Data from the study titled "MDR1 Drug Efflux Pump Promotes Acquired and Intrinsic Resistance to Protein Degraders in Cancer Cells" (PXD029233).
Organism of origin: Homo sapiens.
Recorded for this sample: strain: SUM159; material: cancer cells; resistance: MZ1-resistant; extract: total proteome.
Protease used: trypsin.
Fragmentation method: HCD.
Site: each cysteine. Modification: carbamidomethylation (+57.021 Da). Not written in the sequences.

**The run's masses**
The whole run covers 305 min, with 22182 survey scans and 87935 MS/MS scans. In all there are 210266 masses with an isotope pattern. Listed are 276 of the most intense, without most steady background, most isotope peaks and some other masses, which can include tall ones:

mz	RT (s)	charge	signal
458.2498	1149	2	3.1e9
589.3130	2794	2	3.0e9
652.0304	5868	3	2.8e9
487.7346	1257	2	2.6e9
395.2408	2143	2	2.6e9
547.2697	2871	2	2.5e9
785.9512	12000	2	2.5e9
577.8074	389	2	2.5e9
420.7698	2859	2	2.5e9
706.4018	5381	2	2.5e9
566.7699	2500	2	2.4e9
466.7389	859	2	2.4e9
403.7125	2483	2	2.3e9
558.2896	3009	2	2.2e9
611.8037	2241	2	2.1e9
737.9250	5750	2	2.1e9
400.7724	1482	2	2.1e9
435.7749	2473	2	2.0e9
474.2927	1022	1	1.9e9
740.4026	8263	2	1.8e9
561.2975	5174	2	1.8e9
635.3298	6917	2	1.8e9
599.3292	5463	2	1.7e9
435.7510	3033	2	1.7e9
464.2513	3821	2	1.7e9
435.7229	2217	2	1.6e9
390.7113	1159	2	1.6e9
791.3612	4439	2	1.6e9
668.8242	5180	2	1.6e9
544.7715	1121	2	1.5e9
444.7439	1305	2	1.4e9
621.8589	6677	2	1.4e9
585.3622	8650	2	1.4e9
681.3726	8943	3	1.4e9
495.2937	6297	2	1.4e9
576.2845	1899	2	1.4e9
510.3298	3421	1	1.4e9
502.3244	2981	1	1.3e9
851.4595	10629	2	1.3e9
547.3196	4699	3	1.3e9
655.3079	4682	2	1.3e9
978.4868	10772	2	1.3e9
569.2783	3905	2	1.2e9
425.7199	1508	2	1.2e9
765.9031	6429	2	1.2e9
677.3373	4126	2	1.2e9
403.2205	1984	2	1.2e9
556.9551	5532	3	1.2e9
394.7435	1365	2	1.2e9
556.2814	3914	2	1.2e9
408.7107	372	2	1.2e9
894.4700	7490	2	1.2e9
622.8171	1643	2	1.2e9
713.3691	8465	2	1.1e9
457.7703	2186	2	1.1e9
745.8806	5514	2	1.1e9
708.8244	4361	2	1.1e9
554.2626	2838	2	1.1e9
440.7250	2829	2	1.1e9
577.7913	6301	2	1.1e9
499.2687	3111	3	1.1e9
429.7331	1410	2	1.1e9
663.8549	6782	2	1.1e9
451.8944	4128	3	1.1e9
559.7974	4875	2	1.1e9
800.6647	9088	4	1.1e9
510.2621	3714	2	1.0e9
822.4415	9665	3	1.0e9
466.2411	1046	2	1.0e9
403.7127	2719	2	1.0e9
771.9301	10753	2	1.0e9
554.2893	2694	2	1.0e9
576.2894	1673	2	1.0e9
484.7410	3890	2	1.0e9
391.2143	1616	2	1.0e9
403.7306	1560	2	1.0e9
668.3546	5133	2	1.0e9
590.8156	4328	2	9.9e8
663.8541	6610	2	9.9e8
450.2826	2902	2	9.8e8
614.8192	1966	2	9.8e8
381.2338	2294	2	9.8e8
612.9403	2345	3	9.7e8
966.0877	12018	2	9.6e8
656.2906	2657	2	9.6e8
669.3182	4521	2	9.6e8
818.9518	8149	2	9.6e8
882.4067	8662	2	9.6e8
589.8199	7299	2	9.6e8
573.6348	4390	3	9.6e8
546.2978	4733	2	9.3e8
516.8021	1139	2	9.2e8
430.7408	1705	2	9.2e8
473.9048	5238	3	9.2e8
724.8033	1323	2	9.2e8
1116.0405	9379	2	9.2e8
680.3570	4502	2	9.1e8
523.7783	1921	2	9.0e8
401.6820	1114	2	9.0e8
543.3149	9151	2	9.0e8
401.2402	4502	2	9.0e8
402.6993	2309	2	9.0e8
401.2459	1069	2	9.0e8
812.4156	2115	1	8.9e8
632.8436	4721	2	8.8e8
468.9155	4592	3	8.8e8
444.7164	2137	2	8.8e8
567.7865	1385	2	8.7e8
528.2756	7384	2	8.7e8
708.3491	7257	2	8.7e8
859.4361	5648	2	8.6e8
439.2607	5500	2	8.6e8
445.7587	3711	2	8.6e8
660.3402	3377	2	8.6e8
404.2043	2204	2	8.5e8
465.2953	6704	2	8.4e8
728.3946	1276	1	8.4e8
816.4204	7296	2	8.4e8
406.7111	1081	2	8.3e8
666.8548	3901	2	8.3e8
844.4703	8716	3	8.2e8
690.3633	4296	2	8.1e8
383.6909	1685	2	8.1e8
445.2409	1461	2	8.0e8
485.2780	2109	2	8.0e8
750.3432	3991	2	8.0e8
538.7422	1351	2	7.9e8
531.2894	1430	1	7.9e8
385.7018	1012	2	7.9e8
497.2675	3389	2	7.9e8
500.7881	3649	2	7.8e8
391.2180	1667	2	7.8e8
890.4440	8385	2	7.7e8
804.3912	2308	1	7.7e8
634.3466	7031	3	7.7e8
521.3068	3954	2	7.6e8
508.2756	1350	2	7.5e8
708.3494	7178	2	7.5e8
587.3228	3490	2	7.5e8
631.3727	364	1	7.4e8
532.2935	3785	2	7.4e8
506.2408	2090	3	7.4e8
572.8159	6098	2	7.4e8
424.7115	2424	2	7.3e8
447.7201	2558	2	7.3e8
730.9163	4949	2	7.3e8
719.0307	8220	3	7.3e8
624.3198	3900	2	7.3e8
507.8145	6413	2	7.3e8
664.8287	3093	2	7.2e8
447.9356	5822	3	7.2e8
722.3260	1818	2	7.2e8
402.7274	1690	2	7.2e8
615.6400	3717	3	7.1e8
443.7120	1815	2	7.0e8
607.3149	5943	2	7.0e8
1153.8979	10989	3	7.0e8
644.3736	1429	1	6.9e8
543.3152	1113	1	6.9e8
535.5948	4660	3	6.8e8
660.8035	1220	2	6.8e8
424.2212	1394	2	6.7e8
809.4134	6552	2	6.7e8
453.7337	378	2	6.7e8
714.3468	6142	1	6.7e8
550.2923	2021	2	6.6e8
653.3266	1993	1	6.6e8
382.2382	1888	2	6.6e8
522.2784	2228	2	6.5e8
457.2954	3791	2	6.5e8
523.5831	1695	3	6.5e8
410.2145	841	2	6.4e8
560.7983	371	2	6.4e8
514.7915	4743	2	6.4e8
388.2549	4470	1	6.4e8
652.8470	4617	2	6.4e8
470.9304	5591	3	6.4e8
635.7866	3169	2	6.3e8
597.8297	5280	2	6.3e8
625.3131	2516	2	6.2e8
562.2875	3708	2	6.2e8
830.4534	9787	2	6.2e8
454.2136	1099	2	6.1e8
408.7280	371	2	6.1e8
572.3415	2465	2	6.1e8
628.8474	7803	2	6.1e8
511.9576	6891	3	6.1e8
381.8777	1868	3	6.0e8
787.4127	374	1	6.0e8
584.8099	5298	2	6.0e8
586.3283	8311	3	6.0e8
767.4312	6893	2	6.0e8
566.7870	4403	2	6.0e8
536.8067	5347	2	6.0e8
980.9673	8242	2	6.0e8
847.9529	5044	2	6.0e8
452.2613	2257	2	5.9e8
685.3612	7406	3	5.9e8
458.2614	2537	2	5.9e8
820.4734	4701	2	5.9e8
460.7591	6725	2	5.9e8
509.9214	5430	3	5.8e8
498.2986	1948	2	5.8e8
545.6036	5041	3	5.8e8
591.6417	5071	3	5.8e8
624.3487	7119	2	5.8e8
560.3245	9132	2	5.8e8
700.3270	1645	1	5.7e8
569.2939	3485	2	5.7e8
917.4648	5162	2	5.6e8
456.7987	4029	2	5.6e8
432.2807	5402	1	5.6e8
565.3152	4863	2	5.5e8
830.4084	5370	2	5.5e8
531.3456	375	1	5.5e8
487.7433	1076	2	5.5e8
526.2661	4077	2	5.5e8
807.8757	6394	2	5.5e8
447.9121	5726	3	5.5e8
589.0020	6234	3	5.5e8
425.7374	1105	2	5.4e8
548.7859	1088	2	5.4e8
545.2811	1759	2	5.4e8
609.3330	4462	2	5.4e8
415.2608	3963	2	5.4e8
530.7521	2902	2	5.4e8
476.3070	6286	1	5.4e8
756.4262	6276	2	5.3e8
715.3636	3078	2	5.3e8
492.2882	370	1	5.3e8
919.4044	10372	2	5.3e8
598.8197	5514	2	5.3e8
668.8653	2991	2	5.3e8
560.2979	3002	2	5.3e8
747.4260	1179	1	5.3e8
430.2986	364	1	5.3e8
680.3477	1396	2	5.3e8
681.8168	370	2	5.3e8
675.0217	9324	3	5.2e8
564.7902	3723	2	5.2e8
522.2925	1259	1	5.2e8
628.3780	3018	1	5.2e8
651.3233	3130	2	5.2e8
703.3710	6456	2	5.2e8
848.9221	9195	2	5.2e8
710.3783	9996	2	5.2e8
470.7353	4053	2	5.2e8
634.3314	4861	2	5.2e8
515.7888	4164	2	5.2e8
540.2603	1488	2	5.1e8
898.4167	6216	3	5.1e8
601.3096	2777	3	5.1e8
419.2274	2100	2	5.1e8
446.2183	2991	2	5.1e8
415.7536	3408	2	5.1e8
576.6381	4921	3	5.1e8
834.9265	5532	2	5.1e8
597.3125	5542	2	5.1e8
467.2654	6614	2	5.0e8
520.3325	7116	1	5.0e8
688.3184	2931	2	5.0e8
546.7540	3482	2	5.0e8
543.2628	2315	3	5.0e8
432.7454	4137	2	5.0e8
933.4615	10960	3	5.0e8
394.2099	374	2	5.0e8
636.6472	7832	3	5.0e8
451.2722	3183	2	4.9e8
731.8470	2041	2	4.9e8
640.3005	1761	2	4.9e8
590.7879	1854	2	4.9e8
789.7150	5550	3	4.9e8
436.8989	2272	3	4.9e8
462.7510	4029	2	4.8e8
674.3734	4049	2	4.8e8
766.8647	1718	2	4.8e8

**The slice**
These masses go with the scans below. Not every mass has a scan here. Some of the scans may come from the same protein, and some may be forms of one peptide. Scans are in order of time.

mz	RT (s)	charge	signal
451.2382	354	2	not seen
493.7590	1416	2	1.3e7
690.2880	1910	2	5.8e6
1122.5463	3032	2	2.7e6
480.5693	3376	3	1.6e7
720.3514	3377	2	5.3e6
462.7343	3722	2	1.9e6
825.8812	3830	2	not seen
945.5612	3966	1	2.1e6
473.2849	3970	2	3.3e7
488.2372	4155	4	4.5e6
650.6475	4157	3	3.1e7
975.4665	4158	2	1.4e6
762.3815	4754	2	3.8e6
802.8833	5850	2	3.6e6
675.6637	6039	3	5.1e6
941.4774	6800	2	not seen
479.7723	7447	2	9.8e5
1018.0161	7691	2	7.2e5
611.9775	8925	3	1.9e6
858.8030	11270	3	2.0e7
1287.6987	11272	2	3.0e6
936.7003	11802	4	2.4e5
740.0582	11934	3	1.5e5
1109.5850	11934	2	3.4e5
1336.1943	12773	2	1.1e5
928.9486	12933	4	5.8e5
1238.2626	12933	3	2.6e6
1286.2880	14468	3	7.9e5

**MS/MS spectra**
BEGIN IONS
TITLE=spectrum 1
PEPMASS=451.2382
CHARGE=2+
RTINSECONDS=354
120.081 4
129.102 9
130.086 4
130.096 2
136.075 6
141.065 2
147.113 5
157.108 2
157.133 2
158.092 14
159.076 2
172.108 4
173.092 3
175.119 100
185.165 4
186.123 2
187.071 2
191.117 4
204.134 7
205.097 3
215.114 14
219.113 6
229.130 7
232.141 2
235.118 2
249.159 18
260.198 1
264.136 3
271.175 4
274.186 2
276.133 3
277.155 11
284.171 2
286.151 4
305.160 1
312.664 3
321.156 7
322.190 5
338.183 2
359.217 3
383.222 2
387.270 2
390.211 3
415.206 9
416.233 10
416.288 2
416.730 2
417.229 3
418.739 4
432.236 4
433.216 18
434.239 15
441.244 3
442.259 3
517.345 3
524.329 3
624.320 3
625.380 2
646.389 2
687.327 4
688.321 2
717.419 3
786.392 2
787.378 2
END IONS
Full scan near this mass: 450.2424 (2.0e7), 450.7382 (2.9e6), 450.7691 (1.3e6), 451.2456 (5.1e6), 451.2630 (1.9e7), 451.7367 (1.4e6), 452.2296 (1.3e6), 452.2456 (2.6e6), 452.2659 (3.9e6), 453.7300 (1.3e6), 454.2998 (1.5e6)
Fragment matches: none
Candidates: unknown

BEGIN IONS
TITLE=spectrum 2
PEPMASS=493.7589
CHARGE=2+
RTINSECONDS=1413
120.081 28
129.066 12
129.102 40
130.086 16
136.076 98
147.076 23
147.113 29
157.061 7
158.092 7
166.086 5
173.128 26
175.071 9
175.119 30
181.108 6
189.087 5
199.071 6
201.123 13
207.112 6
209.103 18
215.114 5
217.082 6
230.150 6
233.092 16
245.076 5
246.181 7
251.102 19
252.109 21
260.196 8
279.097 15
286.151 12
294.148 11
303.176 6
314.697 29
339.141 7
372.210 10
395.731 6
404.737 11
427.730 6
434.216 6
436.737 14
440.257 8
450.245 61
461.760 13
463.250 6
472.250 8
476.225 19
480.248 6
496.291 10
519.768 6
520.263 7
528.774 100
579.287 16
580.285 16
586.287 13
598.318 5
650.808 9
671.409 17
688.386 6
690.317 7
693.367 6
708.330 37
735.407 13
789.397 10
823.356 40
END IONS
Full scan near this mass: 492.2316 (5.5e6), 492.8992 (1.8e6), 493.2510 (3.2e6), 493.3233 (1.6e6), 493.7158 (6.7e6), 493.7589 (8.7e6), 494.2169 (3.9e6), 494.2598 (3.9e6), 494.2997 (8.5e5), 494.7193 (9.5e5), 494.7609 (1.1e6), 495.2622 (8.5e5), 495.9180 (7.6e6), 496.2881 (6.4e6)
Fragment matches:
* 147.113 = y1+
* 294.148 = y2+
* 735.407 = y6+
* 436.737 = y7++
* 252.109 = b2+
* 339.141 = b3+
* 580.285 = b5+
* 693.367 = b6+
* 129.102 = y1-H2O+
* 130.086 = y1-NH3+
* 230.150 = y2-CH4SO+
* 671.409 = y6-CH4SO+
* 404.737 = y7-CH4SO++
* 427.730 = y7-H2O++
* 434.216 = b4-H2O+
* 461.760 = p-CH4SO++
Candidates: {"[Carbamyl]-AHSIQIM[Oxidation]K": "40%", "something else": "60%"}
Source protein: Large ribosomal subunit protein eL20 (RPL18A, Q02543), if the peptide is right

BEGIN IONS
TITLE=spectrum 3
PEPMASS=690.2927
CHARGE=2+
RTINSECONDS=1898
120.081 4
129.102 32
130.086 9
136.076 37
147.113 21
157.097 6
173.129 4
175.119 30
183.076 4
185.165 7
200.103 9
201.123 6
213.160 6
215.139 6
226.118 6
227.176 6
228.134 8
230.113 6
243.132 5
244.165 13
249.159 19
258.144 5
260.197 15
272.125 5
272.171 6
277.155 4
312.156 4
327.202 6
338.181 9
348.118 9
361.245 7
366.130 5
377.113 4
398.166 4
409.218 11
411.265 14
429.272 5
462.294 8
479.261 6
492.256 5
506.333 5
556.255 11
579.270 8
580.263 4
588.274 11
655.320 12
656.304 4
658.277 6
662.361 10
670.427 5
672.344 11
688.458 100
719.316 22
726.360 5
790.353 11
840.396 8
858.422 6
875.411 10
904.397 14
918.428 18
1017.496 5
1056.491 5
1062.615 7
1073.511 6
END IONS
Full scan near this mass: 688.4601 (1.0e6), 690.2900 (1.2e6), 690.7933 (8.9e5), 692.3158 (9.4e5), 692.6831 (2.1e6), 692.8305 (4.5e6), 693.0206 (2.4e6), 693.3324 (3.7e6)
Fragment matches:
* 175.119 = y1+
* 338.181 = y2+
* 409.218 = y3+
* 556.255 = y4+
* 719.316 = y5+
* 790.353 = y6+
* 904.397 = y7+
* 157.097 = b2+
* 272.125 = b3+
* 492.256 = y4-CH4SO+
* 655.320 = y5-CH4SO+
* 726.360 = y6-CH4SO+
* 840.396 = y7-CH4SO+
* 129.102 = a2+
* 377.113 = int. GDGM[Oxidation]
* 136.076 = imm Y
Candidates: {"VGDGM[Oxidation]NAYM[Oxidation]AYR": "99%"}
Source protein: Sorting nexin-2 (SNX2, O60749)

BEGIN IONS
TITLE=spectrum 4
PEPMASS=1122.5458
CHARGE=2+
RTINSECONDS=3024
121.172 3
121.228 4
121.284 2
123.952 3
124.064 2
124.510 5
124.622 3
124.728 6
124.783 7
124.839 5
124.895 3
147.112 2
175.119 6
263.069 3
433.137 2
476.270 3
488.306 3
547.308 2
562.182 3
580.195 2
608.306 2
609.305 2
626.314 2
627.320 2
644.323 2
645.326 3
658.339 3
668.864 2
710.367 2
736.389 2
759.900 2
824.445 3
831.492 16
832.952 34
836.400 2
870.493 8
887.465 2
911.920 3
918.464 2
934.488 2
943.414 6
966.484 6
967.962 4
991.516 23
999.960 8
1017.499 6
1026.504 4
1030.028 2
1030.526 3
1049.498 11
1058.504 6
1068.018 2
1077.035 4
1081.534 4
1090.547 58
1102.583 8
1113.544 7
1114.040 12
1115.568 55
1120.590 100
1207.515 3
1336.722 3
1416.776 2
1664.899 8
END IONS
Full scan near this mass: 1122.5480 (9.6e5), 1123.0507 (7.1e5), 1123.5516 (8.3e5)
Fragment matches:
* 147.112 = y1+
* 488.306 = y4+
* 1664.899 = y13+
* 832.952 = y13++
* 991.516 = y16++
* 263.069 = b2+
* 580.195 = b5+
* 943.414 = b15++
* 999.960 = b16++
* 1049.498 = b17++
* 824.445 = y13-NH3++
* 433.137 = b4-H2O+
* 562.182 = b5-H2O+
* 1090.547 = p-CH4SO++
* 1113.544 = p-H2O++
* 1114.040 = p-NH3++
Candidates: {"M[Oxidation]DSTEPPYSQK[Dimethyl]RYEEIVK": "20%", "M[Oxidation]DSTEPPYSQKR[Dimethyl]YEEIVK": "15%", "something else": "65%"}
Localization is not certain.
Source protein: Elongation factor 1-alpha 1 (EEF1A1, P68104) (or a close relative), if the peptide is right

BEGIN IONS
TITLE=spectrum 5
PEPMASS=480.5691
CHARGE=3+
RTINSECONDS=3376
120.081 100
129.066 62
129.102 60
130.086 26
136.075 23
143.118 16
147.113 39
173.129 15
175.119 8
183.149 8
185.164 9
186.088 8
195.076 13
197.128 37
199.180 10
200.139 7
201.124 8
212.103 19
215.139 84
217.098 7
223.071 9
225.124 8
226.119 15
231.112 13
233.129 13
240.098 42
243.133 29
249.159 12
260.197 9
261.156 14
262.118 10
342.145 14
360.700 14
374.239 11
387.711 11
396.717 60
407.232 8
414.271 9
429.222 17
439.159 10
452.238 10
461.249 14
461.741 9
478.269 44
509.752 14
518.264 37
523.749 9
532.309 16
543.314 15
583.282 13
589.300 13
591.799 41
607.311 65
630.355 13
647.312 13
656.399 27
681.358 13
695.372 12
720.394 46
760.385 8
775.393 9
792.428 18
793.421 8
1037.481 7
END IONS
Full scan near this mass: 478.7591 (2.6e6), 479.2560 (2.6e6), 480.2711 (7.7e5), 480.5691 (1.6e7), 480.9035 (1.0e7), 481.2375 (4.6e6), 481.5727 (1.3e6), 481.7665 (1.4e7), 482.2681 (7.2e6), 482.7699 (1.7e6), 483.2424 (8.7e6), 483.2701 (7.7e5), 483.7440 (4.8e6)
Fragment matches:
* 147.113 = y1+
* 261.156 = y2+
* 374.239 = y3+
* 792.428 = y6+
* 396.717 = y6++
* 518.264 = y8++
* 591.799 = y9++
* 129.102 = y1-H2O+
* 130.086 = y1-NH3+
* 387.711 = y6-H2O++
* 452.238 = y7-H2O++
* 509.752 = y8-NH3++
* 583.282 = y9-NH3++
* 647.312 = y10-NH3++
* 240.098 = b2-H2O+
* 120.081 = imm F
Candidates: {"EQFNEFRDLNK": "99%"}
Source protein: Reticulocalbin-1 (RCN1, Q15293)

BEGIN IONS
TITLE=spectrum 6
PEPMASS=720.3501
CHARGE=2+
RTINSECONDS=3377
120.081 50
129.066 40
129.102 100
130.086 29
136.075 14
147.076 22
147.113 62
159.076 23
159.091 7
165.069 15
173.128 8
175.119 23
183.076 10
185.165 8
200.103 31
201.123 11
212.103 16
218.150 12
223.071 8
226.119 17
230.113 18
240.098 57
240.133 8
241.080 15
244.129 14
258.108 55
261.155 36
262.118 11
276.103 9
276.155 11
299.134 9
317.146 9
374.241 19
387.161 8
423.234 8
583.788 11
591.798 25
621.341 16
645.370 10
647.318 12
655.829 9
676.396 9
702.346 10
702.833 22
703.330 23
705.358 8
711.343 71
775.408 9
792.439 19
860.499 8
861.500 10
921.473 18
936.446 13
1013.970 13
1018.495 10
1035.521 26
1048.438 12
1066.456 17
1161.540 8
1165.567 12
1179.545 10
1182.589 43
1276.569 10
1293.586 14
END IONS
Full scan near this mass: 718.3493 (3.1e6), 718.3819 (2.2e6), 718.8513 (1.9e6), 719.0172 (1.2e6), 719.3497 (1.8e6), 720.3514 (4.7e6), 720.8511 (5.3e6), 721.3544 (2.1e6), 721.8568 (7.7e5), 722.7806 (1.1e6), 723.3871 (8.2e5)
Same neutral mass as scan 5, in a different charge state and at about the same time. Shared peaks include that scan's y1+, y2+, y3+, y6+ and y9++.
Fragment matches:
* 147.113 = y1+
* 261.155 = y2+
* 374.241 = y3+
* 645.370 = y5+
* 792.439 = y6+
* 921.473 = y7+
* 1035.521 = y8+
* 1182.589 = y9+
* 591.798 = y9++
* 655.829 = y10++
* 258.108 = b2+
* 1066.456 = b8+
* 1179.545 = b9+
* 1293.586 = b10+
* 129.102 = y1-H2O+
* 130.086 = y1-NH3+
* 244.129 = y2-NH3+
* 775.408 = y6-NH3+
* 1018.495 = y8-NH3+
* 1165.567 = y9-NH3+
* 647.318 = y10-NH3++
* 240.098 = b2-H2O+
* 241.080 = b2-NH3+
* 1048.438 = b8-H2O+
* 1161.540 = b9-H2O+
* 1276.569 = b10-NH3+
* 230.113 = a2+
* 711.343 = p-H2O++
* 262.118 = int. FN
* 120.081 = imm F
Candidates: {"EQFNEFRDLNK": "99%"}
Source protein: Reticulocalbin-1 (RCN1, Q15293)

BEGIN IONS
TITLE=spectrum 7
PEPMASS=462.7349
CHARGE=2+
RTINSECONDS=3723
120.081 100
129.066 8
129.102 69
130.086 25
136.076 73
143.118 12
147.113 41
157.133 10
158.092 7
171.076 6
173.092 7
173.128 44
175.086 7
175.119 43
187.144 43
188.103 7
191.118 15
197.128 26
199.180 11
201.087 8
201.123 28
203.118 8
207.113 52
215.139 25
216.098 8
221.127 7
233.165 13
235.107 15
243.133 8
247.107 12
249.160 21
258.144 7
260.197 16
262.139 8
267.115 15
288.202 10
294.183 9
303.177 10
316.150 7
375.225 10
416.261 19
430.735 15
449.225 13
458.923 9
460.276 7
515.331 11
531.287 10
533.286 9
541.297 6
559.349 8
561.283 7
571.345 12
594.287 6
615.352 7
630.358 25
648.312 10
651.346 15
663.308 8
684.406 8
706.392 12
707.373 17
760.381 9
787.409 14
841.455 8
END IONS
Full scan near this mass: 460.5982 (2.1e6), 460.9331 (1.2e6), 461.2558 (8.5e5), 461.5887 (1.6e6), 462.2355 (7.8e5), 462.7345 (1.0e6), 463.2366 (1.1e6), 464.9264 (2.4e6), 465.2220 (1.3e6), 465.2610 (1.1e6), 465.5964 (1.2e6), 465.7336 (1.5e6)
Fragment matches:
* 175.119 = y1+
* 303.177 = y2+
* 416.261 = y3+
* 515.331 = y4+
* 630.358 = y5+
* 158.092 = y1-NH3+
* 267.115 = a2+
* 430.735 = p-CH4SO++
* 120.081 = imm F
Candidates: {"M[Oxidation]FDVLQR": "99%"}
Source protein: Apoptosis-stimulating of p53 protein 2 (TP53BP2, Q13625)

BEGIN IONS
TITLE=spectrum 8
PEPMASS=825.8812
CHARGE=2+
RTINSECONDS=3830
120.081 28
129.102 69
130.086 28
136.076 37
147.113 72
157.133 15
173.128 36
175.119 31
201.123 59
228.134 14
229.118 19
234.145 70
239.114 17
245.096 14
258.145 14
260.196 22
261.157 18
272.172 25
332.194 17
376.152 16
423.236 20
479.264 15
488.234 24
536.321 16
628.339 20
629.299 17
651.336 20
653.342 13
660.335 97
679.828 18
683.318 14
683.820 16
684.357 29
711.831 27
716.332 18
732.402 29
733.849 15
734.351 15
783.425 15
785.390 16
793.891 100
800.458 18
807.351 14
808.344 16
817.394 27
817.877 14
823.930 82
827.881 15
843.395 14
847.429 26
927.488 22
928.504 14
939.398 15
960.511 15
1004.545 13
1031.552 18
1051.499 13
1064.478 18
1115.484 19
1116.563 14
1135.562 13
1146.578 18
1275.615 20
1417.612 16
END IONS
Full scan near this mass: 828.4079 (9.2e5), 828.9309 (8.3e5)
Fragment matches:
* 147.113 = y1+
* 234.145 = y2+
* 732.402 = y6+
* 847.429 = y7+
* 960.511 = y8+
* 1031.552 = y9+
* 1146.578 = y10+
* 1275.615 = y11+
* 711.831 = y12++
* 229.118 = b2+
* 376.152 = b3+
* 1417.612 = b12+
* 129.102 = y1-H2O+
* 130.086 = y1-NH3+
* 629.299 = y11-H2O++
* 679.828 = y12-CH4SO++
* 201.123 = a2+
* 793.891 = p-CH4SO++
Candidates: {"DIM[Oxidation]EDAIDNRLDSK": "90%"}
Source protein: Syntaxin-binding protein 3 (STXBP3, O00186)

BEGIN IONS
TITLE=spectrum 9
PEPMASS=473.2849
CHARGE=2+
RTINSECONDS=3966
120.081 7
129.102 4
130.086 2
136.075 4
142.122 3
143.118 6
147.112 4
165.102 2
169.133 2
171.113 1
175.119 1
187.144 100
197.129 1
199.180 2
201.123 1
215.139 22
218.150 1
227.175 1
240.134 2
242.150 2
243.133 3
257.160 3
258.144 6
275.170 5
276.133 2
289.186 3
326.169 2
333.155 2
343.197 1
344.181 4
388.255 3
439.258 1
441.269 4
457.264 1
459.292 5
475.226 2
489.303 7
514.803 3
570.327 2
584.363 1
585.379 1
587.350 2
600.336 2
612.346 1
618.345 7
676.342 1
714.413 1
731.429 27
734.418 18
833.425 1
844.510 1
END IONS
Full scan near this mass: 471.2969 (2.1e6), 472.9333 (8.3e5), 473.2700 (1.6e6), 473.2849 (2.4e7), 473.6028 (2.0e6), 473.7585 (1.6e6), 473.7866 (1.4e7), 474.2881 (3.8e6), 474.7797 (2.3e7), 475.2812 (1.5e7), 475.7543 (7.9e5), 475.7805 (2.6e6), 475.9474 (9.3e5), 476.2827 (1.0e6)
Fragment matches:
* 147.112 = y1+
* 275.170 = y2+
* 388.255 = y3+
* 489.303 = y4+
* 618.345 = y5+
* 731.429 = y6+
* 844.510 = y7+
* 215.139 = b2+
* 457.264 = b4+
* 129.102 = y1-H2O+
* 130.086 = y1-NH3+
* 257.160 = y2-H2O+
* 258.144 = y2-NH3+
* 600.336 = y5-H2O+
* 197.129 = b2-H2O+
* 439.258 = b4-H2O+
* 187.144 = a2+
* 199.180 = int. LL-CO
* 227.175 = int. LL
* 242.150 = int. LQ
* 243.133 = int. LE
* 326.169 = int. LET-H2O
* 343.197 = int. TLQ
* 344.181 = int. LET
Candidates: {"TLLETLQK": "99%"}
Source protein: Prenylcysteine oxidase 1 (PCYOX1, Q9UHG3)

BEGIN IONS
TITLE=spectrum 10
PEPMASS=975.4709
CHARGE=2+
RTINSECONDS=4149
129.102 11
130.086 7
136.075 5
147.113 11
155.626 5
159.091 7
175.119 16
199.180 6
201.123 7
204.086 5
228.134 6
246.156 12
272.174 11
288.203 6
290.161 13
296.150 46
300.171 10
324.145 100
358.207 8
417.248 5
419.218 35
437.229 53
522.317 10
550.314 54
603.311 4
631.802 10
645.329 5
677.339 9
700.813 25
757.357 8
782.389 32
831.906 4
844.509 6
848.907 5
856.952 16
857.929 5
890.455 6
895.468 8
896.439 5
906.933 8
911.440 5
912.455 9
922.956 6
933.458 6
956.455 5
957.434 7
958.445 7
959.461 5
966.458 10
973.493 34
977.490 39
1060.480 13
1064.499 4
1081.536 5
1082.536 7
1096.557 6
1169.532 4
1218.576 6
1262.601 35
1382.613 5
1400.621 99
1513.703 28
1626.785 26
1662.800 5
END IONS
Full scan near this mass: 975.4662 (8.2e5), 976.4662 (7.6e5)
Fragment matches:
* 175.119 = y1+
* 246.156 = y2+
* 645.329 = y6+
* 782.389 = y7+
* 1060.480 = y9+
* 1400.621 = y12+
* 700.813 = y12++
* 1513.703 = y13+
* 757.357 = y13++
* 1626.785 = y14+
* 906.933 = y15++
* 324.145 = b2+
* 437.229 = b3+
* 550.314 = b4+
* 890.455 = b7+
* 1382.613 = y12-H2O+
* 419.218 = b3-H2O+
* 296.150 = a2+
* 522.317 = a4+
* 966.458 = p-H2O++
* 272.174 = int. WI-CO
* 300.171 = int. WI
* 136.075 = imm Y
* 159.091 = imm W
Candidates: {"HWILPQDYDHAQAEAR": "99%"}
Source protein: Reticulocalbin-1 (RCN1, Q15293)

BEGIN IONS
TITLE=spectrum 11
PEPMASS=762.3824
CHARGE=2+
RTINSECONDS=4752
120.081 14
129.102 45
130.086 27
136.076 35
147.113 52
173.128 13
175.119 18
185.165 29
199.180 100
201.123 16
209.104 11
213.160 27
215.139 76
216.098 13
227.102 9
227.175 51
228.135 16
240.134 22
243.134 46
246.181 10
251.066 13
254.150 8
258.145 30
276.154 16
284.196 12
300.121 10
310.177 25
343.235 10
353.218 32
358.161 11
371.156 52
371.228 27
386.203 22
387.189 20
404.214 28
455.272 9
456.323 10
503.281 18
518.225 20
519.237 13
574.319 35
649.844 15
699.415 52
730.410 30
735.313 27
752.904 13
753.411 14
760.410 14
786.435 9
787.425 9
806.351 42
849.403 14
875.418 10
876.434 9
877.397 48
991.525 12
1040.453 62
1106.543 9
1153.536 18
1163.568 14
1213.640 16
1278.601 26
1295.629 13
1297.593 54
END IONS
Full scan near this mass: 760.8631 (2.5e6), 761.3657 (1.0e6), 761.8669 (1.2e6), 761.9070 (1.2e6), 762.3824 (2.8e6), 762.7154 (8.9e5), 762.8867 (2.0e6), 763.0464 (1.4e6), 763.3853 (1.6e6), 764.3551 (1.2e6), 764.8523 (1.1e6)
Fragment matches:
* 147.113 = y1+
* 276.154 = y2+
* 404.214 = y3+
* 519.237 = y4+
* 735.313 = y6+
* 806.351 = y7+
* 877.397 = y8+
* 1040.453 = y9+
* 1153.536 = y10+
* 1297.593 = y12+
* 227.175 = b2+
* 284.196 = b3+
* 371.228 = b4+
* 129.102 = y1-H2O+
* 130.086 = y1-NH3+
* 258.145 = y2-H2O+
* 386.203 = y3-H2O+
* 387.189 = y3-NH3+
* 353.218 = b4-H2O+
* 199.180 = a2+
* 343.235 = a4+
* 173.128 = int. SL-CO
* 201.123 = int. SL
* 136.076 = imm Y
Candidates: {"ILGSLYAASEDQEK": "99%"}
Source protein: RNA polymerase-associated protein CTR9 homolog (CTR9, Q6PD62)

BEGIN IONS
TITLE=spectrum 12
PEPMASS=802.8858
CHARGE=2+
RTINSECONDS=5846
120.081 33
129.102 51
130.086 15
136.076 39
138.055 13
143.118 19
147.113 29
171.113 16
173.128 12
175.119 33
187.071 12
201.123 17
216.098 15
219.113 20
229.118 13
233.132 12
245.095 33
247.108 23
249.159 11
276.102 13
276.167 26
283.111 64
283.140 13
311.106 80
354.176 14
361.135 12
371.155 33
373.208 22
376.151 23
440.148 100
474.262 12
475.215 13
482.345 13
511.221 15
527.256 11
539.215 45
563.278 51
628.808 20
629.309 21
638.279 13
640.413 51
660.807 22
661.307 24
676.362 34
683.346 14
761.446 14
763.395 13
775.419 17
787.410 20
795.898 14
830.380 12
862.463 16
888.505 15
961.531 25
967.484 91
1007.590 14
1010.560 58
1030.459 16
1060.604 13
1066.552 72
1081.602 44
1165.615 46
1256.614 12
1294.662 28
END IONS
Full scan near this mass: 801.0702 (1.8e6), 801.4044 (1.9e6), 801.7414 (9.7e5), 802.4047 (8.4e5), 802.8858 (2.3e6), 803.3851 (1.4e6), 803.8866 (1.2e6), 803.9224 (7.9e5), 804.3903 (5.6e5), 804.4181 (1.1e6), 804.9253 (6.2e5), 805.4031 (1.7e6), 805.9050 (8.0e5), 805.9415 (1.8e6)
Fragment matches:
* 175.119 = y1+
* 276.167 = y2+
* 563.278 = y5+
* 676.362 = y6+
* 967.484 = y8+
* 1066.552 = y9+
* 1165.615 = y10+
* 1294.662 = y11+
* 311.106 = b2+
* 440.148 = b3+
* 539.215 = b4+
* 638.279 = b5+
* 247.108 = b2-CH4SO+
* 376.151 = b3-CH4SO+
* 475.215 = b4-CH4SO+
* 283.111 = a2+
* 511.221 = a4+
* 143.118 = int. IG-CO
* 171.113 = int. IG
* 201.123 = int. EV-CO
* 229.118 = int. EV
* 136.076 = imm Y
Candidates: {"M[Oxidation]YEVVYQIGTETR": "99%"}
Source protein: Prenylcysteine oxidase 1 (PCYOX1, Q9UHG3)

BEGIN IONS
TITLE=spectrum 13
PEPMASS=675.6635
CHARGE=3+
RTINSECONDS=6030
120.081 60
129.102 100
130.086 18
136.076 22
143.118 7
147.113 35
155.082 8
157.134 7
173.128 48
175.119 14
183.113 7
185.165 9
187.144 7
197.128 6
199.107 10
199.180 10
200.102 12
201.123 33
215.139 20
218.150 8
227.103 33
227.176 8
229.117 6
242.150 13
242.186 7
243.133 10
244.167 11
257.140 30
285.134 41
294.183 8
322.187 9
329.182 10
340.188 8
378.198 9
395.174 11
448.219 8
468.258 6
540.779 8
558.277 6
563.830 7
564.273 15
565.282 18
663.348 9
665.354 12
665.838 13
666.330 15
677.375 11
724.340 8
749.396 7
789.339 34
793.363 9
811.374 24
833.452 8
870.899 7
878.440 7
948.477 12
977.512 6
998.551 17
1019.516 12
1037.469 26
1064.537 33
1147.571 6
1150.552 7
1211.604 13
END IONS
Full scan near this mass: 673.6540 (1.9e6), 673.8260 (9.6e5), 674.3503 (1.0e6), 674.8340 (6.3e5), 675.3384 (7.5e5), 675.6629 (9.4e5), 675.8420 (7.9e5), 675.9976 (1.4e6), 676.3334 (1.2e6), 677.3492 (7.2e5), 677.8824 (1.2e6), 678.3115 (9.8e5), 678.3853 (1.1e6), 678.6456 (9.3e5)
Fragment matches: none
Candidates: no confident match

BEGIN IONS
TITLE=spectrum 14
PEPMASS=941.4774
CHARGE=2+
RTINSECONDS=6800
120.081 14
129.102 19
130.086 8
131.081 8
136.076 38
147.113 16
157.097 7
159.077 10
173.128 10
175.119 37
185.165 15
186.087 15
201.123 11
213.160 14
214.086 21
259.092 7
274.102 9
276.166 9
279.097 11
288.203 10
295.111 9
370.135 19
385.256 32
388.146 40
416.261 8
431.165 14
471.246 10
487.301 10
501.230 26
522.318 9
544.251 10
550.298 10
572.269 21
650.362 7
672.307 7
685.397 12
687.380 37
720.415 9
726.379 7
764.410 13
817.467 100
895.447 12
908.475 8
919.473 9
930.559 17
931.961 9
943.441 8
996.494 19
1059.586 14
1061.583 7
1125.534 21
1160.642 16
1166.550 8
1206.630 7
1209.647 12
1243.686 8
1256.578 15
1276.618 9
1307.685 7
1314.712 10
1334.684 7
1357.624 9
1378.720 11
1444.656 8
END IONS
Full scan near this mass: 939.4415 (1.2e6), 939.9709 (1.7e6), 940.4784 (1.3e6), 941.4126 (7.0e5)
Fragment matches:
* 147.113 = y1+
* 550.298 = y4+
* 213.160 = b2+
* 471.246 = b4+
* 129.102 = y1-H2O+
* 130.086 = y1-NH3+
* 185.165 = a2+
* 120.081 = imm F
Candidates: {"LVEEIEQM[Oxidation]NNLFQQK as its M+3 isotope": "70%", "something else": "30%"}
Source protein: Apoptosis-stimulating of p53 protein 2 (TP53BP2, Q13625), if the peptide is right

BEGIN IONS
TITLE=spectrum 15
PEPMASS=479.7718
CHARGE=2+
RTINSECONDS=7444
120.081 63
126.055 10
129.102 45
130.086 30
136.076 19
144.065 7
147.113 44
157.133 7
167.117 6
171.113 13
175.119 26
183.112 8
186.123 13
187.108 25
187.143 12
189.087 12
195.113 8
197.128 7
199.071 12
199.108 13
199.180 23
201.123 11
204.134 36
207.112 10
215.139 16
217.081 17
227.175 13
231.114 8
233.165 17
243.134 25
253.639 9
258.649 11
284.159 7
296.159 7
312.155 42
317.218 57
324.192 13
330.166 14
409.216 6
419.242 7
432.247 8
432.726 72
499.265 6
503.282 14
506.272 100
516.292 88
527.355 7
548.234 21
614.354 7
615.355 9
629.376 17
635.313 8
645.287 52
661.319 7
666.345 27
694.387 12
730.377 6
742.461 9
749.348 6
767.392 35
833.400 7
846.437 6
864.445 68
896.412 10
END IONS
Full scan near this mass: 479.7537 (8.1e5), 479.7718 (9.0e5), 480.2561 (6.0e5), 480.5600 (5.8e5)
Fragment matches:
* 175.119 = y1+
* 419.242 = y3+
* 516.292 = y4+
* 258.649 = y4++
* 629.376 = y5+
* 742.461 = y6+
* 217.081 = b2+
* 330.166 = b3+
* 499.265 = y4-NH3+
* 199.071 = b2-H2O+
* 312.155 = b3-H2O+
* 189.087 = a2+
* 120.081 = imm F
Candidates: {"DTLLPPFR": "99%"}
Source protein: Apoptosis-stimulating of p53 protein 2 (TP53BP2, Q13625)

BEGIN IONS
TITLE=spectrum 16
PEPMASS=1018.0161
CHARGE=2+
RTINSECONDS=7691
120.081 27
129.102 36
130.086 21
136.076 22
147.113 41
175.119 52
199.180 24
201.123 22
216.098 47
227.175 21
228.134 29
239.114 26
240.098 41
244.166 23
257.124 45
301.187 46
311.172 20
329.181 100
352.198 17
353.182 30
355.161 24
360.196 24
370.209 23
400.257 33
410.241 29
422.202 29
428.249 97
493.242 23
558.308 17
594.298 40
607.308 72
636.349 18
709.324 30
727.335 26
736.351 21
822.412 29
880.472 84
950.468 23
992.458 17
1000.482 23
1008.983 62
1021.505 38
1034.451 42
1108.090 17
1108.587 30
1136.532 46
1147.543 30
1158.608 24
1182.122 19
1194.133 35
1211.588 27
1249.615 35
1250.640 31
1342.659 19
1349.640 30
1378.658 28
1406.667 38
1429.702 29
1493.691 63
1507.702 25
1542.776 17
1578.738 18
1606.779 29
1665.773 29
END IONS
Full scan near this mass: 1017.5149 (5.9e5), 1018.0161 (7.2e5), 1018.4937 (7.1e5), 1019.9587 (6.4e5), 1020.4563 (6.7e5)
Fragment matches:
* 147.113 = y1+
* 607.308 = y5+
* 736.351 = y6+
* 992.458 = y8+
* 1349.640 = y11+
* 1406.667 = y12+
* 1493.691 = y13+
* 1606.779 = y14+
* 216.098 = b3+
* 329.181 = b4+
* 428.249 = b5+
* 129.102 = y1-H2O+
* 130.086 = y1-NH3+
* 1342.659 = y12-CH4SO+
* 1429.702 = y13-CH4SO+
* 1542.776 = y14-CH4SO+
* 311.172 = b4-H2O+
* 410.241 = b5-H2O+
* 301.187 = a4+
* 400.257 = a5+
* 228.134 = int. GGL
* 355.161 = int. QEP
* 370.209 = int. LQQ
* 120.081 = imm F
Candidates: {"TGGLVISGPM[Oxidation]LQQEPESFK as its M+1 isotope": "99%"}
Source protein: StAR-related lipid transfer protein 13 (STARD13, Q9Y3M8)

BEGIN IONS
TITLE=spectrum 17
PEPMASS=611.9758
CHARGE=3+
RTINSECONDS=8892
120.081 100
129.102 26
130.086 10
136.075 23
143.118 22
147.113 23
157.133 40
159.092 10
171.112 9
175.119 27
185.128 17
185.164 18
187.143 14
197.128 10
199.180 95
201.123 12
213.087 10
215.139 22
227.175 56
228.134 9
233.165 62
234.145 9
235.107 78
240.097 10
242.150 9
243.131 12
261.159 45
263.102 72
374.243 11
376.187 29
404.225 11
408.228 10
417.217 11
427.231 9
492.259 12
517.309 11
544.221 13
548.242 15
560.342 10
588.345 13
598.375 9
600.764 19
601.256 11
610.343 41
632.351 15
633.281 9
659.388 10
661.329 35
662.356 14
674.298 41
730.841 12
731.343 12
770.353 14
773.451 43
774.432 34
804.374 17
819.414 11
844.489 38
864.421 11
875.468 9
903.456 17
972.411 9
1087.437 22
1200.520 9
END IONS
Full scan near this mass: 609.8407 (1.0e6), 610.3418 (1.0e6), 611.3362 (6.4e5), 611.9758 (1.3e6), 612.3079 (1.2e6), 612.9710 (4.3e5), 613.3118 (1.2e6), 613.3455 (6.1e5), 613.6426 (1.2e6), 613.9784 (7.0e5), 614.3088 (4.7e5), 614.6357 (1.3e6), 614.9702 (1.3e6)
Fragment matches:
* 175.119 = y1+
* 417.217 = y3+
* 770.353 = y6+
* 972.411 = y8+
* 1087.437 = y9+
* 544.221 = y9++
* 1200.520 = y10+
* 600.764 = y10++
* 674.298 = y11++
* 730.841 = y12++
* 804.374 = y13++
* 227.175 = b2+
* 374.243 = b3+
* 844.489 = b7-H2O+
* 199.180 = a2+
* 376.187 = int. FID
* 408.228 = int. FIF
* 120.081 = imm F
* 731.343 = y12++ isotope
Candidates: {"ILFIFIDSDHTDNQR": "99%"}
Source protein: Protein disulfide-isomerase (P4HB, P07237)

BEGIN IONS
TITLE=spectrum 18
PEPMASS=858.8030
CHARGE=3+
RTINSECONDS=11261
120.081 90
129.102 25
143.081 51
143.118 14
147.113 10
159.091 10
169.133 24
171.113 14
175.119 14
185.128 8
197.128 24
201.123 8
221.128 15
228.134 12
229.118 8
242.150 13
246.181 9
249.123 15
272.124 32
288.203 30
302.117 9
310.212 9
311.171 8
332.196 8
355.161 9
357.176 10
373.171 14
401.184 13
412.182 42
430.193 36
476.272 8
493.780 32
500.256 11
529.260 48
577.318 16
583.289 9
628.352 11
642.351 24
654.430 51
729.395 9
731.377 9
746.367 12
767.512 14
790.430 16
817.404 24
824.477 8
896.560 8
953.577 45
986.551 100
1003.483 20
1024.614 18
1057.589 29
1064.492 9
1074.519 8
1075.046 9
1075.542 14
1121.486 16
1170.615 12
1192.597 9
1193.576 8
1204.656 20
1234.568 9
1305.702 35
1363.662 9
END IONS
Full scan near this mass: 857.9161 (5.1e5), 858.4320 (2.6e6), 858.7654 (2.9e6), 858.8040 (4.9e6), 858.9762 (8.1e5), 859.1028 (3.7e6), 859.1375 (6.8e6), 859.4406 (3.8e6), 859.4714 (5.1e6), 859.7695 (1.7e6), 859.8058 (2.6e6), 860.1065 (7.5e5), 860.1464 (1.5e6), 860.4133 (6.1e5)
Fragment matches:
* 147.113 = y1+
* 246.181 = y2+
* 476.272 = y4+
* 577.318 = y5+
* 790.430 = y7+
* 986.551 = y9+
* 493.780 = y9++
* 1057.589 = y10+
* 1204.656 = y11+
* 1305.702 = y12+
* 143.081 = b1+
* 272.124 = b2+
* 373.171 = b3+
* 430.193 = b4+
* 529.260 = b5+
* 642.351 = b6+
* 1170.615 = b11+
* 129.102 = y1-H2O+
* 355.161 = b3-H2O+
* 412.182 = b4-H2O+
* 169.133 = int. PV-CO
* 197.128 = int. PV
* 201.123 = int. VT
* 221.128 = int. TF-CO
* 229.118 = int. EV
* 249.123 = int. TF
* 302.117 = int. PGM[Oxidation]
* 311.171 = int. PVN
* 401.184 = int. PGM[Oxidation]V
* 500.256 = int. PGM[Oxidation]VV
* 120.081 = imm F
Candidates: {"[Carbamyl]-VETGVLKPGM[Oxidation]VVTFAPVNVTTEVK": "85%", "[Carbamyl]-VETGVLKP[Oxidation]GMVVTFAPVNVTTEVK": "5%"}
Localization is not certain.
Source protein: Elongation factor 1-alpha 1 (EEF1A1, P68104) (or a close relative)

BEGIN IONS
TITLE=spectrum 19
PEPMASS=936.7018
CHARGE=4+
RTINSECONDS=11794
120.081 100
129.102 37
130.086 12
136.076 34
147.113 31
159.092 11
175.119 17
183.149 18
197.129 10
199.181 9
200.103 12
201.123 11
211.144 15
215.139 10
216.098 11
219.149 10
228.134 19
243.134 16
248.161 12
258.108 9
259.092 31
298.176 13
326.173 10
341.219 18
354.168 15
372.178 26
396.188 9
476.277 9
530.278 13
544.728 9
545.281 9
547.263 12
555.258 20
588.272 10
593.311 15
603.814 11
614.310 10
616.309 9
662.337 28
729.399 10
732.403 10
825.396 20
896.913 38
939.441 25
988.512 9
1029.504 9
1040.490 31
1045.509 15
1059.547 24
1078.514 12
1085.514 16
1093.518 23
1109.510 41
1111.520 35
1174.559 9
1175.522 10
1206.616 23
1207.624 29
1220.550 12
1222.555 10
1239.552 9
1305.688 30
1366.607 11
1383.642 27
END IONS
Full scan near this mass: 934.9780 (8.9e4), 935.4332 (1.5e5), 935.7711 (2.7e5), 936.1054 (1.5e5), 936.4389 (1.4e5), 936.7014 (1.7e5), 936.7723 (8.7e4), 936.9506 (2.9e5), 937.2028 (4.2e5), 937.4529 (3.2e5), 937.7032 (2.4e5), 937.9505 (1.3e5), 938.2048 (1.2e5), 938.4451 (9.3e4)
Fragment matches:
* 147.113 = y1+
* 1109.510 = y9+
* 555.258 = y9++
* 988.512 = b9+
* 1059.547 = b10+
* 530.278 = b10++
* 1206.616 = b11+
* 603.814 = b11++
* 1305.688 = b12+
* 129.102 = y1-H2O+
* 130.086 = y1-NH3+
* 1220.550 = y10-H2O+
* 298.176 = int. PIS
* 120.081 = imm F
* 136.076 = imm Y
* 159.092 = imm W
* 1207.624 = b11+ isotope
Candidates: {"KIGYNPDTVAFVPISGWNGDNM[Oxidation]LEPSANM[Dioxidation]PWFK": "15%", "KIGYNPDTVAFVPISGWNGDNM[Oxidation]LEPSANMPW[Dioxidation]FK": "15%", "something else": "70%"}
Localization is not certain.
Source protein: Elongation factor 1-alpha 1 (EEF1A1, P68104) (or a close relative), if the peptide is right

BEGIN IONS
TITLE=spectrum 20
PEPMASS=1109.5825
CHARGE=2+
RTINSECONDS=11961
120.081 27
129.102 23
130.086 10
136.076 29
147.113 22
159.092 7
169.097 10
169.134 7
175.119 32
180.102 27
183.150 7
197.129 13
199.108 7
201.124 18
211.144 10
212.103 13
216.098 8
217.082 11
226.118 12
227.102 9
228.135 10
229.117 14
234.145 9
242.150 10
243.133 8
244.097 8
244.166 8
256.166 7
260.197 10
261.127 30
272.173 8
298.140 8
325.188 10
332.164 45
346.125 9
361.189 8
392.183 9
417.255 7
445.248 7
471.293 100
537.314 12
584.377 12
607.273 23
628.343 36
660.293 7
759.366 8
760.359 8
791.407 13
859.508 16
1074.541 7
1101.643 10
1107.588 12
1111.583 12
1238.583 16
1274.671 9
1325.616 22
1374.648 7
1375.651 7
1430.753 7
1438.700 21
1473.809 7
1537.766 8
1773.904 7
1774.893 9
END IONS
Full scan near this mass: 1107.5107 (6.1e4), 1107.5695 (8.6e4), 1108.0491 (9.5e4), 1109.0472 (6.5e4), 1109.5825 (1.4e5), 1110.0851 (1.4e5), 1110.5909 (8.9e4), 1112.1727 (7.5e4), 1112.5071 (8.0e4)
Fragment matches:
* 147.113 = y1+
* 260.197 = y2+
* 471.293 = y4+
* 584.377 = y5+
* 859.508 = y7+
* 1773.904 = y16+
* 261.127 = b2+
* 332.164 = b3+
* 445.248 = b4+
* 129.102 = y1-H2O+
* 130.086 = y1-NH3+
* 197.129 = b2-CH4SO+
* 417.255 = a4+
* 242.150 = int. ALG
* 325.188 = int. IPN
* 120.081 = imm F
* 1774.893 = y16+ isotope
Candidates: {"IM[Oxidation]ALGNEDGSIEIFQIPNLK": "99%"}
Source protein: Gem-associated protein 5 (GEMIN5, Q8TEQ6)

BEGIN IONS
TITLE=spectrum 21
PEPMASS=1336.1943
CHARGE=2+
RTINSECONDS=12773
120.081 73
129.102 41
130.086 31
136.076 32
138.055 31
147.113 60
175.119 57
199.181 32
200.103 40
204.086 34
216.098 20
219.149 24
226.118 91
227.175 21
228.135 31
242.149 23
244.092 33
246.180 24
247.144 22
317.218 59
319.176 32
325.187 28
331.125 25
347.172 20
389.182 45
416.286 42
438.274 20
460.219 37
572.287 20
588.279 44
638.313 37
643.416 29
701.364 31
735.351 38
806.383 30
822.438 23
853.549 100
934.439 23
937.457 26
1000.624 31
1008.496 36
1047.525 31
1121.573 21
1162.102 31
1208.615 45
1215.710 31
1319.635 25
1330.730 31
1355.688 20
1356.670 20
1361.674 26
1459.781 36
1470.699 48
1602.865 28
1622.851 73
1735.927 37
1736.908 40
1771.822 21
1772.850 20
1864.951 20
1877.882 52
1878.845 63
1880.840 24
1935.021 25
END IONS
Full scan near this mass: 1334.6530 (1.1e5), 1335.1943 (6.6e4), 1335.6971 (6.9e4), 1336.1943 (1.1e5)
Fragment matches:
* 147.113 = y1+
* 246.180 = y2+
* 317.218 = y3+
* 416.286 = y4+
* 643.416 = y6+
* 853.549 = y8+
* 1000.624 = y9+
* 1215.710 = y11+
* 1330.730 = y12+
* 1459.781 = y13+
* 1622.851 = y14+
* 1735.927 = y15+
* 1935.021 = y17+
* 1162.102 = y20++
* 200.103 = b3+
* 347.172 = b4+
* 572.287 = b6+
* 735.351 = b7+
* 806.383 = b8+
* 934.439 = b9+
* 1047.525 = b10+
* 129.102 = y1-H2O+
* 130.086 = y1-NH3+
* 319.176 = a4+
* 216.098 = int. SQ
* 226.118 = int. PQ
* 228.135 = int. IN
* 242.149 = int. QL
* 325.187 = int. PIN
* 331.125 = int. DSQ
* 389.182 = int. PQY
* 438.274 = int. PINI
* 460.219 = int. PQYA
* 588.279 = int. PQYAQ
* 701.364 = int. PQYAQL
* 120.081 = imm F
* 136.076 = imm Y
Candidates: {"AAGFPQYAQLYEDSQFPINIVAVK as its M+2 isotope": "99%"}
Source protein: StAR-related lipid transfer protein 13 (STARD13, Q9Y3M8)

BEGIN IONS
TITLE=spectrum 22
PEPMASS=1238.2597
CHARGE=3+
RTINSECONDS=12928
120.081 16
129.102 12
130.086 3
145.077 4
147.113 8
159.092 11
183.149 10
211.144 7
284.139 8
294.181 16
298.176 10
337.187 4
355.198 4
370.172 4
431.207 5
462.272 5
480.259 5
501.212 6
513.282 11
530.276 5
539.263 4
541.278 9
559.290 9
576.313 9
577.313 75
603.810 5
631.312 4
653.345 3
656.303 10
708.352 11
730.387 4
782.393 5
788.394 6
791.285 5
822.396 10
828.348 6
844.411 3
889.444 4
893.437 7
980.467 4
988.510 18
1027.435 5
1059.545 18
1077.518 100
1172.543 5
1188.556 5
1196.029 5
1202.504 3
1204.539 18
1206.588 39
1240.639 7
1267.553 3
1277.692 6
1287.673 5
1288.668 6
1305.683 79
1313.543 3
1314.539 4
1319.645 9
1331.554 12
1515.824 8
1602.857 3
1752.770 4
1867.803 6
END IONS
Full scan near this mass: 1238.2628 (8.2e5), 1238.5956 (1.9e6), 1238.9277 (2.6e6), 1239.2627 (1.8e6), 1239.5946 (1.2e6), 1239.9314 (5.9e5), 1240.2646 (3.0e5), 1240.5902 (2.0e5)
Fragment matches:
* 147.113 = y1+
* 294.181 = y2+
* 480.259 = y3+
* 577.313 = y4+
* 708.352 = y5+
* 822.396 = y6+
* 893.437 = y7+
* 980.467 = y8+
* 1077.518 = y9+
* 539.263 = y9++
* 1319.645 = y11+
* 1752.770 = y15+
* 1867.803 = y16+
* 1027.435 = y17++
* 1204.539 = y21++
* 462.272 = b4+
* 576.313 = b5+
* 337.187 = b6++
* 788.394 = b7+
* 889.444 = b8+
* 988.510 = b9+
* 1059.545 = b10+
* 530.276 = b10++
* 603.810 = b11++
* 1305.683 = b12+
* 653.345 = b12++
* 1515.824 = b14+
* 1602.857 = b15+
* 129.102 = y1-H2O+
* 130.086 = y1-NH3+
* 1188.556 = y10-H2O+
* 1172.543 = y21-CH4SO++
* 1196.029 = y21-NH3++
* 559.290 = b5-NH3+
* 1287.673 = b12-H2O+
* 1288.668 = b12-NH3+
* 1277.692 = a12+
* 183.149 = int. PI-CO
* 211.144 = int. PI
* 284.139 = int. PW
* 298.176 = int. PIS
* 355.198 = int. PISG
* 370.172 = int. PSAN
* 431.207 = int. PWF
* 501.212 = int. PSANM
* 541.278 = int. PISGW
* 631.312 = int. PDTVAF
* 656.303 = int. PISGWN[Deamidated]
* 120.081 = imm F
* 159.092 = imm W
Candidates: {"KIGYNPDTVAFVPISGWN[Deamidated]GDNM[Oxidation]LEPSANMPWFK": "95%"}
Source protein: Elongation factor 1-alpha 1 (EEF1A1, P68104) (or a close relative)

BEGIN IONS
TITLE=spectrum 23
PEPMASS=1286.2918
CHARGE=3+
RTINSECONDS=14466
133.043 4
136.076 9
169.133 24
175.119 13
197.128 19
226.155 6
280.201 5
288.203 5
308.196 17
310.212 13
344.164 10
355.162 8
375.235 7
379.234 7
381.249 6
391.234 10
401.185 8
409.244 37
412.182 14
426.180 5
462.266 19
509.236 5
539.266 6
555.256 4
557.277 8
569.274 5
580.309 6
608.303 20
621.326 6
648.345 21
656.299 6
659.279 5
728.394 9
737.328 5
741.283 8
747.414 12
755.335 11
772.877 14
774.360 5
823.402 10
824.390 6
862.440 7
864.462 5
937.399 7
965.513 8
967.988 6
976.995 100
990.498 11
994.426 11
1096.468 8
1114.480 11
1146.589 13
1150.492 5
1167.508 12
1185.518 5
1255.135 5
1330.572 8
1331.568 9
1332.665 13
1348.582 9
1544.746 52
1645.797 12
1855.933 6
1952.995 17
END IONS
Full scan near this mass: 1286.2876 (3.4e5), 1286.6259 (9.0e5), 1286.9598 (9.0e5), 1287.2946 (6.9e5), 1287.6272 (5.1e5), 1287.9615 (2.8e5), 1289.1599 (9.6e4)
Fragment matches:
* 175.119 = y1+
* 288.203 = y2+
* 375.235 = y3+
* 462.266 = y4+
* 648.345 = y5+
* 747.414 = y6+
* 862.440 = y7+
* 990.498 = y8+
* 1146.589 = y10+
* 1332.665 = y11+
* 1544.746 = y13+
* 772.877 = y13++
* 1645.797 = y14+
* 823.402 = y14++
* 1855.933 = y16+
* 1952.995 = y17+
* 976.995 = y17++
* 1255.135 = y22++
* 355.162 = b4+
* 412.182 = b5+
* 509.236 = b6+
* 608.303 = b7+
* 755.335 = b8+
* 1114.480 = b12+
* 1185.518 = b13+
* 1348.582 = b14+
* 967.988 = y17-H2O++
* 737.328 = b8-H2O+
* 1096.468 = b12-H2O+
* 1167.508 = b13-H2O+
* 1330.572 = b14-H2O+
* 580.309 = a7+
* 169.133 = int. PV-CO
* 197.128 = int. PV
* 308.196 = int. PPL
* 310.212 = int. PVI
* 344.164 = int. PVM[Oxidation]
* 401.185 = int. DVW
* 409.244 = int. PPLT
* 555.256 = int. PDWGV
* 557.277 = int. PVISC
* 621.326 = int. PPLTPD
* 133.043 = imm C(cam)
* 136.076 = imm Y
* 1331.568 = b14-H2O+ isotope
Candidates: {"SN[Ammonia-loss]GLGPVM[Oxidation]SGNTAYPVISCPPLTPDWGVQDVWSSLR": "70%", "something else": "30%"}
Source protein: Bifunctional phosphoribosylaminoimidazole carboxylase/phosphoribosylaminoimidazole succinocarboxamide synthetase (PAICS, P22234), if the peptide is right

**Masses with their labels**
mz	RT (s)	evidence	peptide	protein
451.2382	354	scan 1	unknown	-
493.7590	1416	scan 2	[Carbamyl]-AHSIQIM[Oxidation]K (only a guess)	RPL18A, if the peptide is right
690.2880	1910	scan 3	VGDGM[Oxidation]NAYM[Oxidation]AYR	SNX2
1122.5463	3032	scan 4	M[Oxidation]DSTEPPYSQK[Dimethyl]RYEEIVK (only a guess)	EEF1A1 (or a close relative), if the peptide is right
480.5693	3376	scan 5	EQFNEFRDLNK	RCN1
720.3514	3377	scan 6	EQFNEFRDLNK	RCN1
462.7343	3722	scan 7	M[Oxidation]FDVLQR	TP53BP2
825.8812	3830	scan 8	DIM[Oxidation]EDAIDNRLDSK	STXBP3
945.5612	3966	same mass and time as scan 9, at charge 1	TLLETLQK	PCYOX1
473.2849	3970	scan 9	TLLETLQK	PCYOX1
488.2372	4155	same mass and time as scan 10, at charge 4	HWILPQDYDHAQAEAR	RCN1
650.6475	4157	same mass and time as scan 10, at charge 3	HWILPQDYDHAQAEAR	RCN1
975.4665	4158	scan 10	HWILPQDYDHAQAEAR	RCN1
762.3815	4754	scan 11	ILGSLYAASEDQEK	CTR9
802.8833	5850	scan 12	M[Oxidation]YEVVYQIGTETR	PCYOX1
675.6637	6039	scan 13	unknown	-
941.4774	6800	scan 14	LVEEIEQM[Oxidation]NNLFQQK as its M+3 isotope (uncertain)	TP53BP2, if the peptide is right
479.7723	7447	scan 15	DTLLPPFR	TP53BP2
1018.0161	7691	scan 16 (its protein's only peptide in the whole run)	TGGLVISGPM[Oxidation]LQQEPESFK as its M+1 isotope	STARD13 (rests on one peptide)
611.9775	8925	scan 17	ILFIFIDSDHTDNQR	P4HB
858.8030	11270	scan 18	[Carbamyl]-VETGVLKPGM[Oxidation]VVTFAPVNVTTEVK (site uncertain)	EEF1A1 (or a close relative)
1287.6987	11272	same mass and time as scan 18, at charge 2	[Carbamyl]-VETGVLKPGM[Oxidation]VVTFAPVNVTTEVK (site uncertain)	EEF1A1 (or a close relative)
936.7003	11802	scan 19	KIGYNPDTVAFVPISGWNGDNM[Oxidation]LEPSANM[Dioxidation]PWFK (only a guess)	EEF1A1 (or a close relative), if the peptide is right
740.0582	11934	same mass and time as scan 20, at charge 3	IM[Oxidation]ALGNEDGSIEIFQIPNLK	GEMIN5
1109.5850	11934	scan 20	IM[Oxidation]ALGNEDGSIEIFQIPNLK	GEMIN5
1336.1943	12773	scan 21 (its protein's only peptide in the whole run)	AAGFPQYAQLYEDSQFPINIVAVK as its M+2 isotope	STARD13 (rests on one peptide)
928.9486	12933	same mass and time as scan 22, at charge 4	KIGYNPDTVAFVPISGWN[Deamidated]GDNM[Oxidation]LEPSANMPWFK	EEF1A1 (or a close relative)
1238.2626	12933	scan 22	KIGYNPDTVAFVPISGWN[Deamidated]GDNM[Oxidation]LEPSANMPWFK	EEF1A1 (or a close relative)
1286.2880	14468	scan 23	SN[Ammonia-loss]GLGPVM[Oxidation]SGNTAYPVISCPPLTPDWGVQDVWSSLR (uncertain)	PAICS, if the peptide is right

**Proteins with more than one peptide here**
- Scans 5, 6 and 10: 2 peptides of Reticulocalbin-1 (RCN1, Q15293). These scans cover residues 250-260 and 271-286 of its 331 residues.
- Scans 7 and 15: 2 peptides of Apoptosis-stimulating of p53 protein 2 (TP53BP2, Q13625). These scans cover residues 62-68 and 592-599 of its 1128 residues. Scan 14 may belong here too.
- Scans 9 and 12: 2 peptides of Prenylcysteine oxidase 1 (PCYOX1, Q9UHG3). These scans cover residues 198-205 and 292-304 of its 505 residues.
- Scans 16 and 21: 2 peptides of StAR-related lipid transfer protein 13 (STARD13, Q9Y3M8). These scans cover residues 69-92 and 281-299 of its 1113 residues.
- Scans 18 and 22: 2 peptides of Elongation factor 1-alpha 1 (EEF1A1, P68104). These scans cover residues 180-212 and 267-290 of its 462 residues. Each could also come from a close relative. Scans 4 and 19 may belong here too.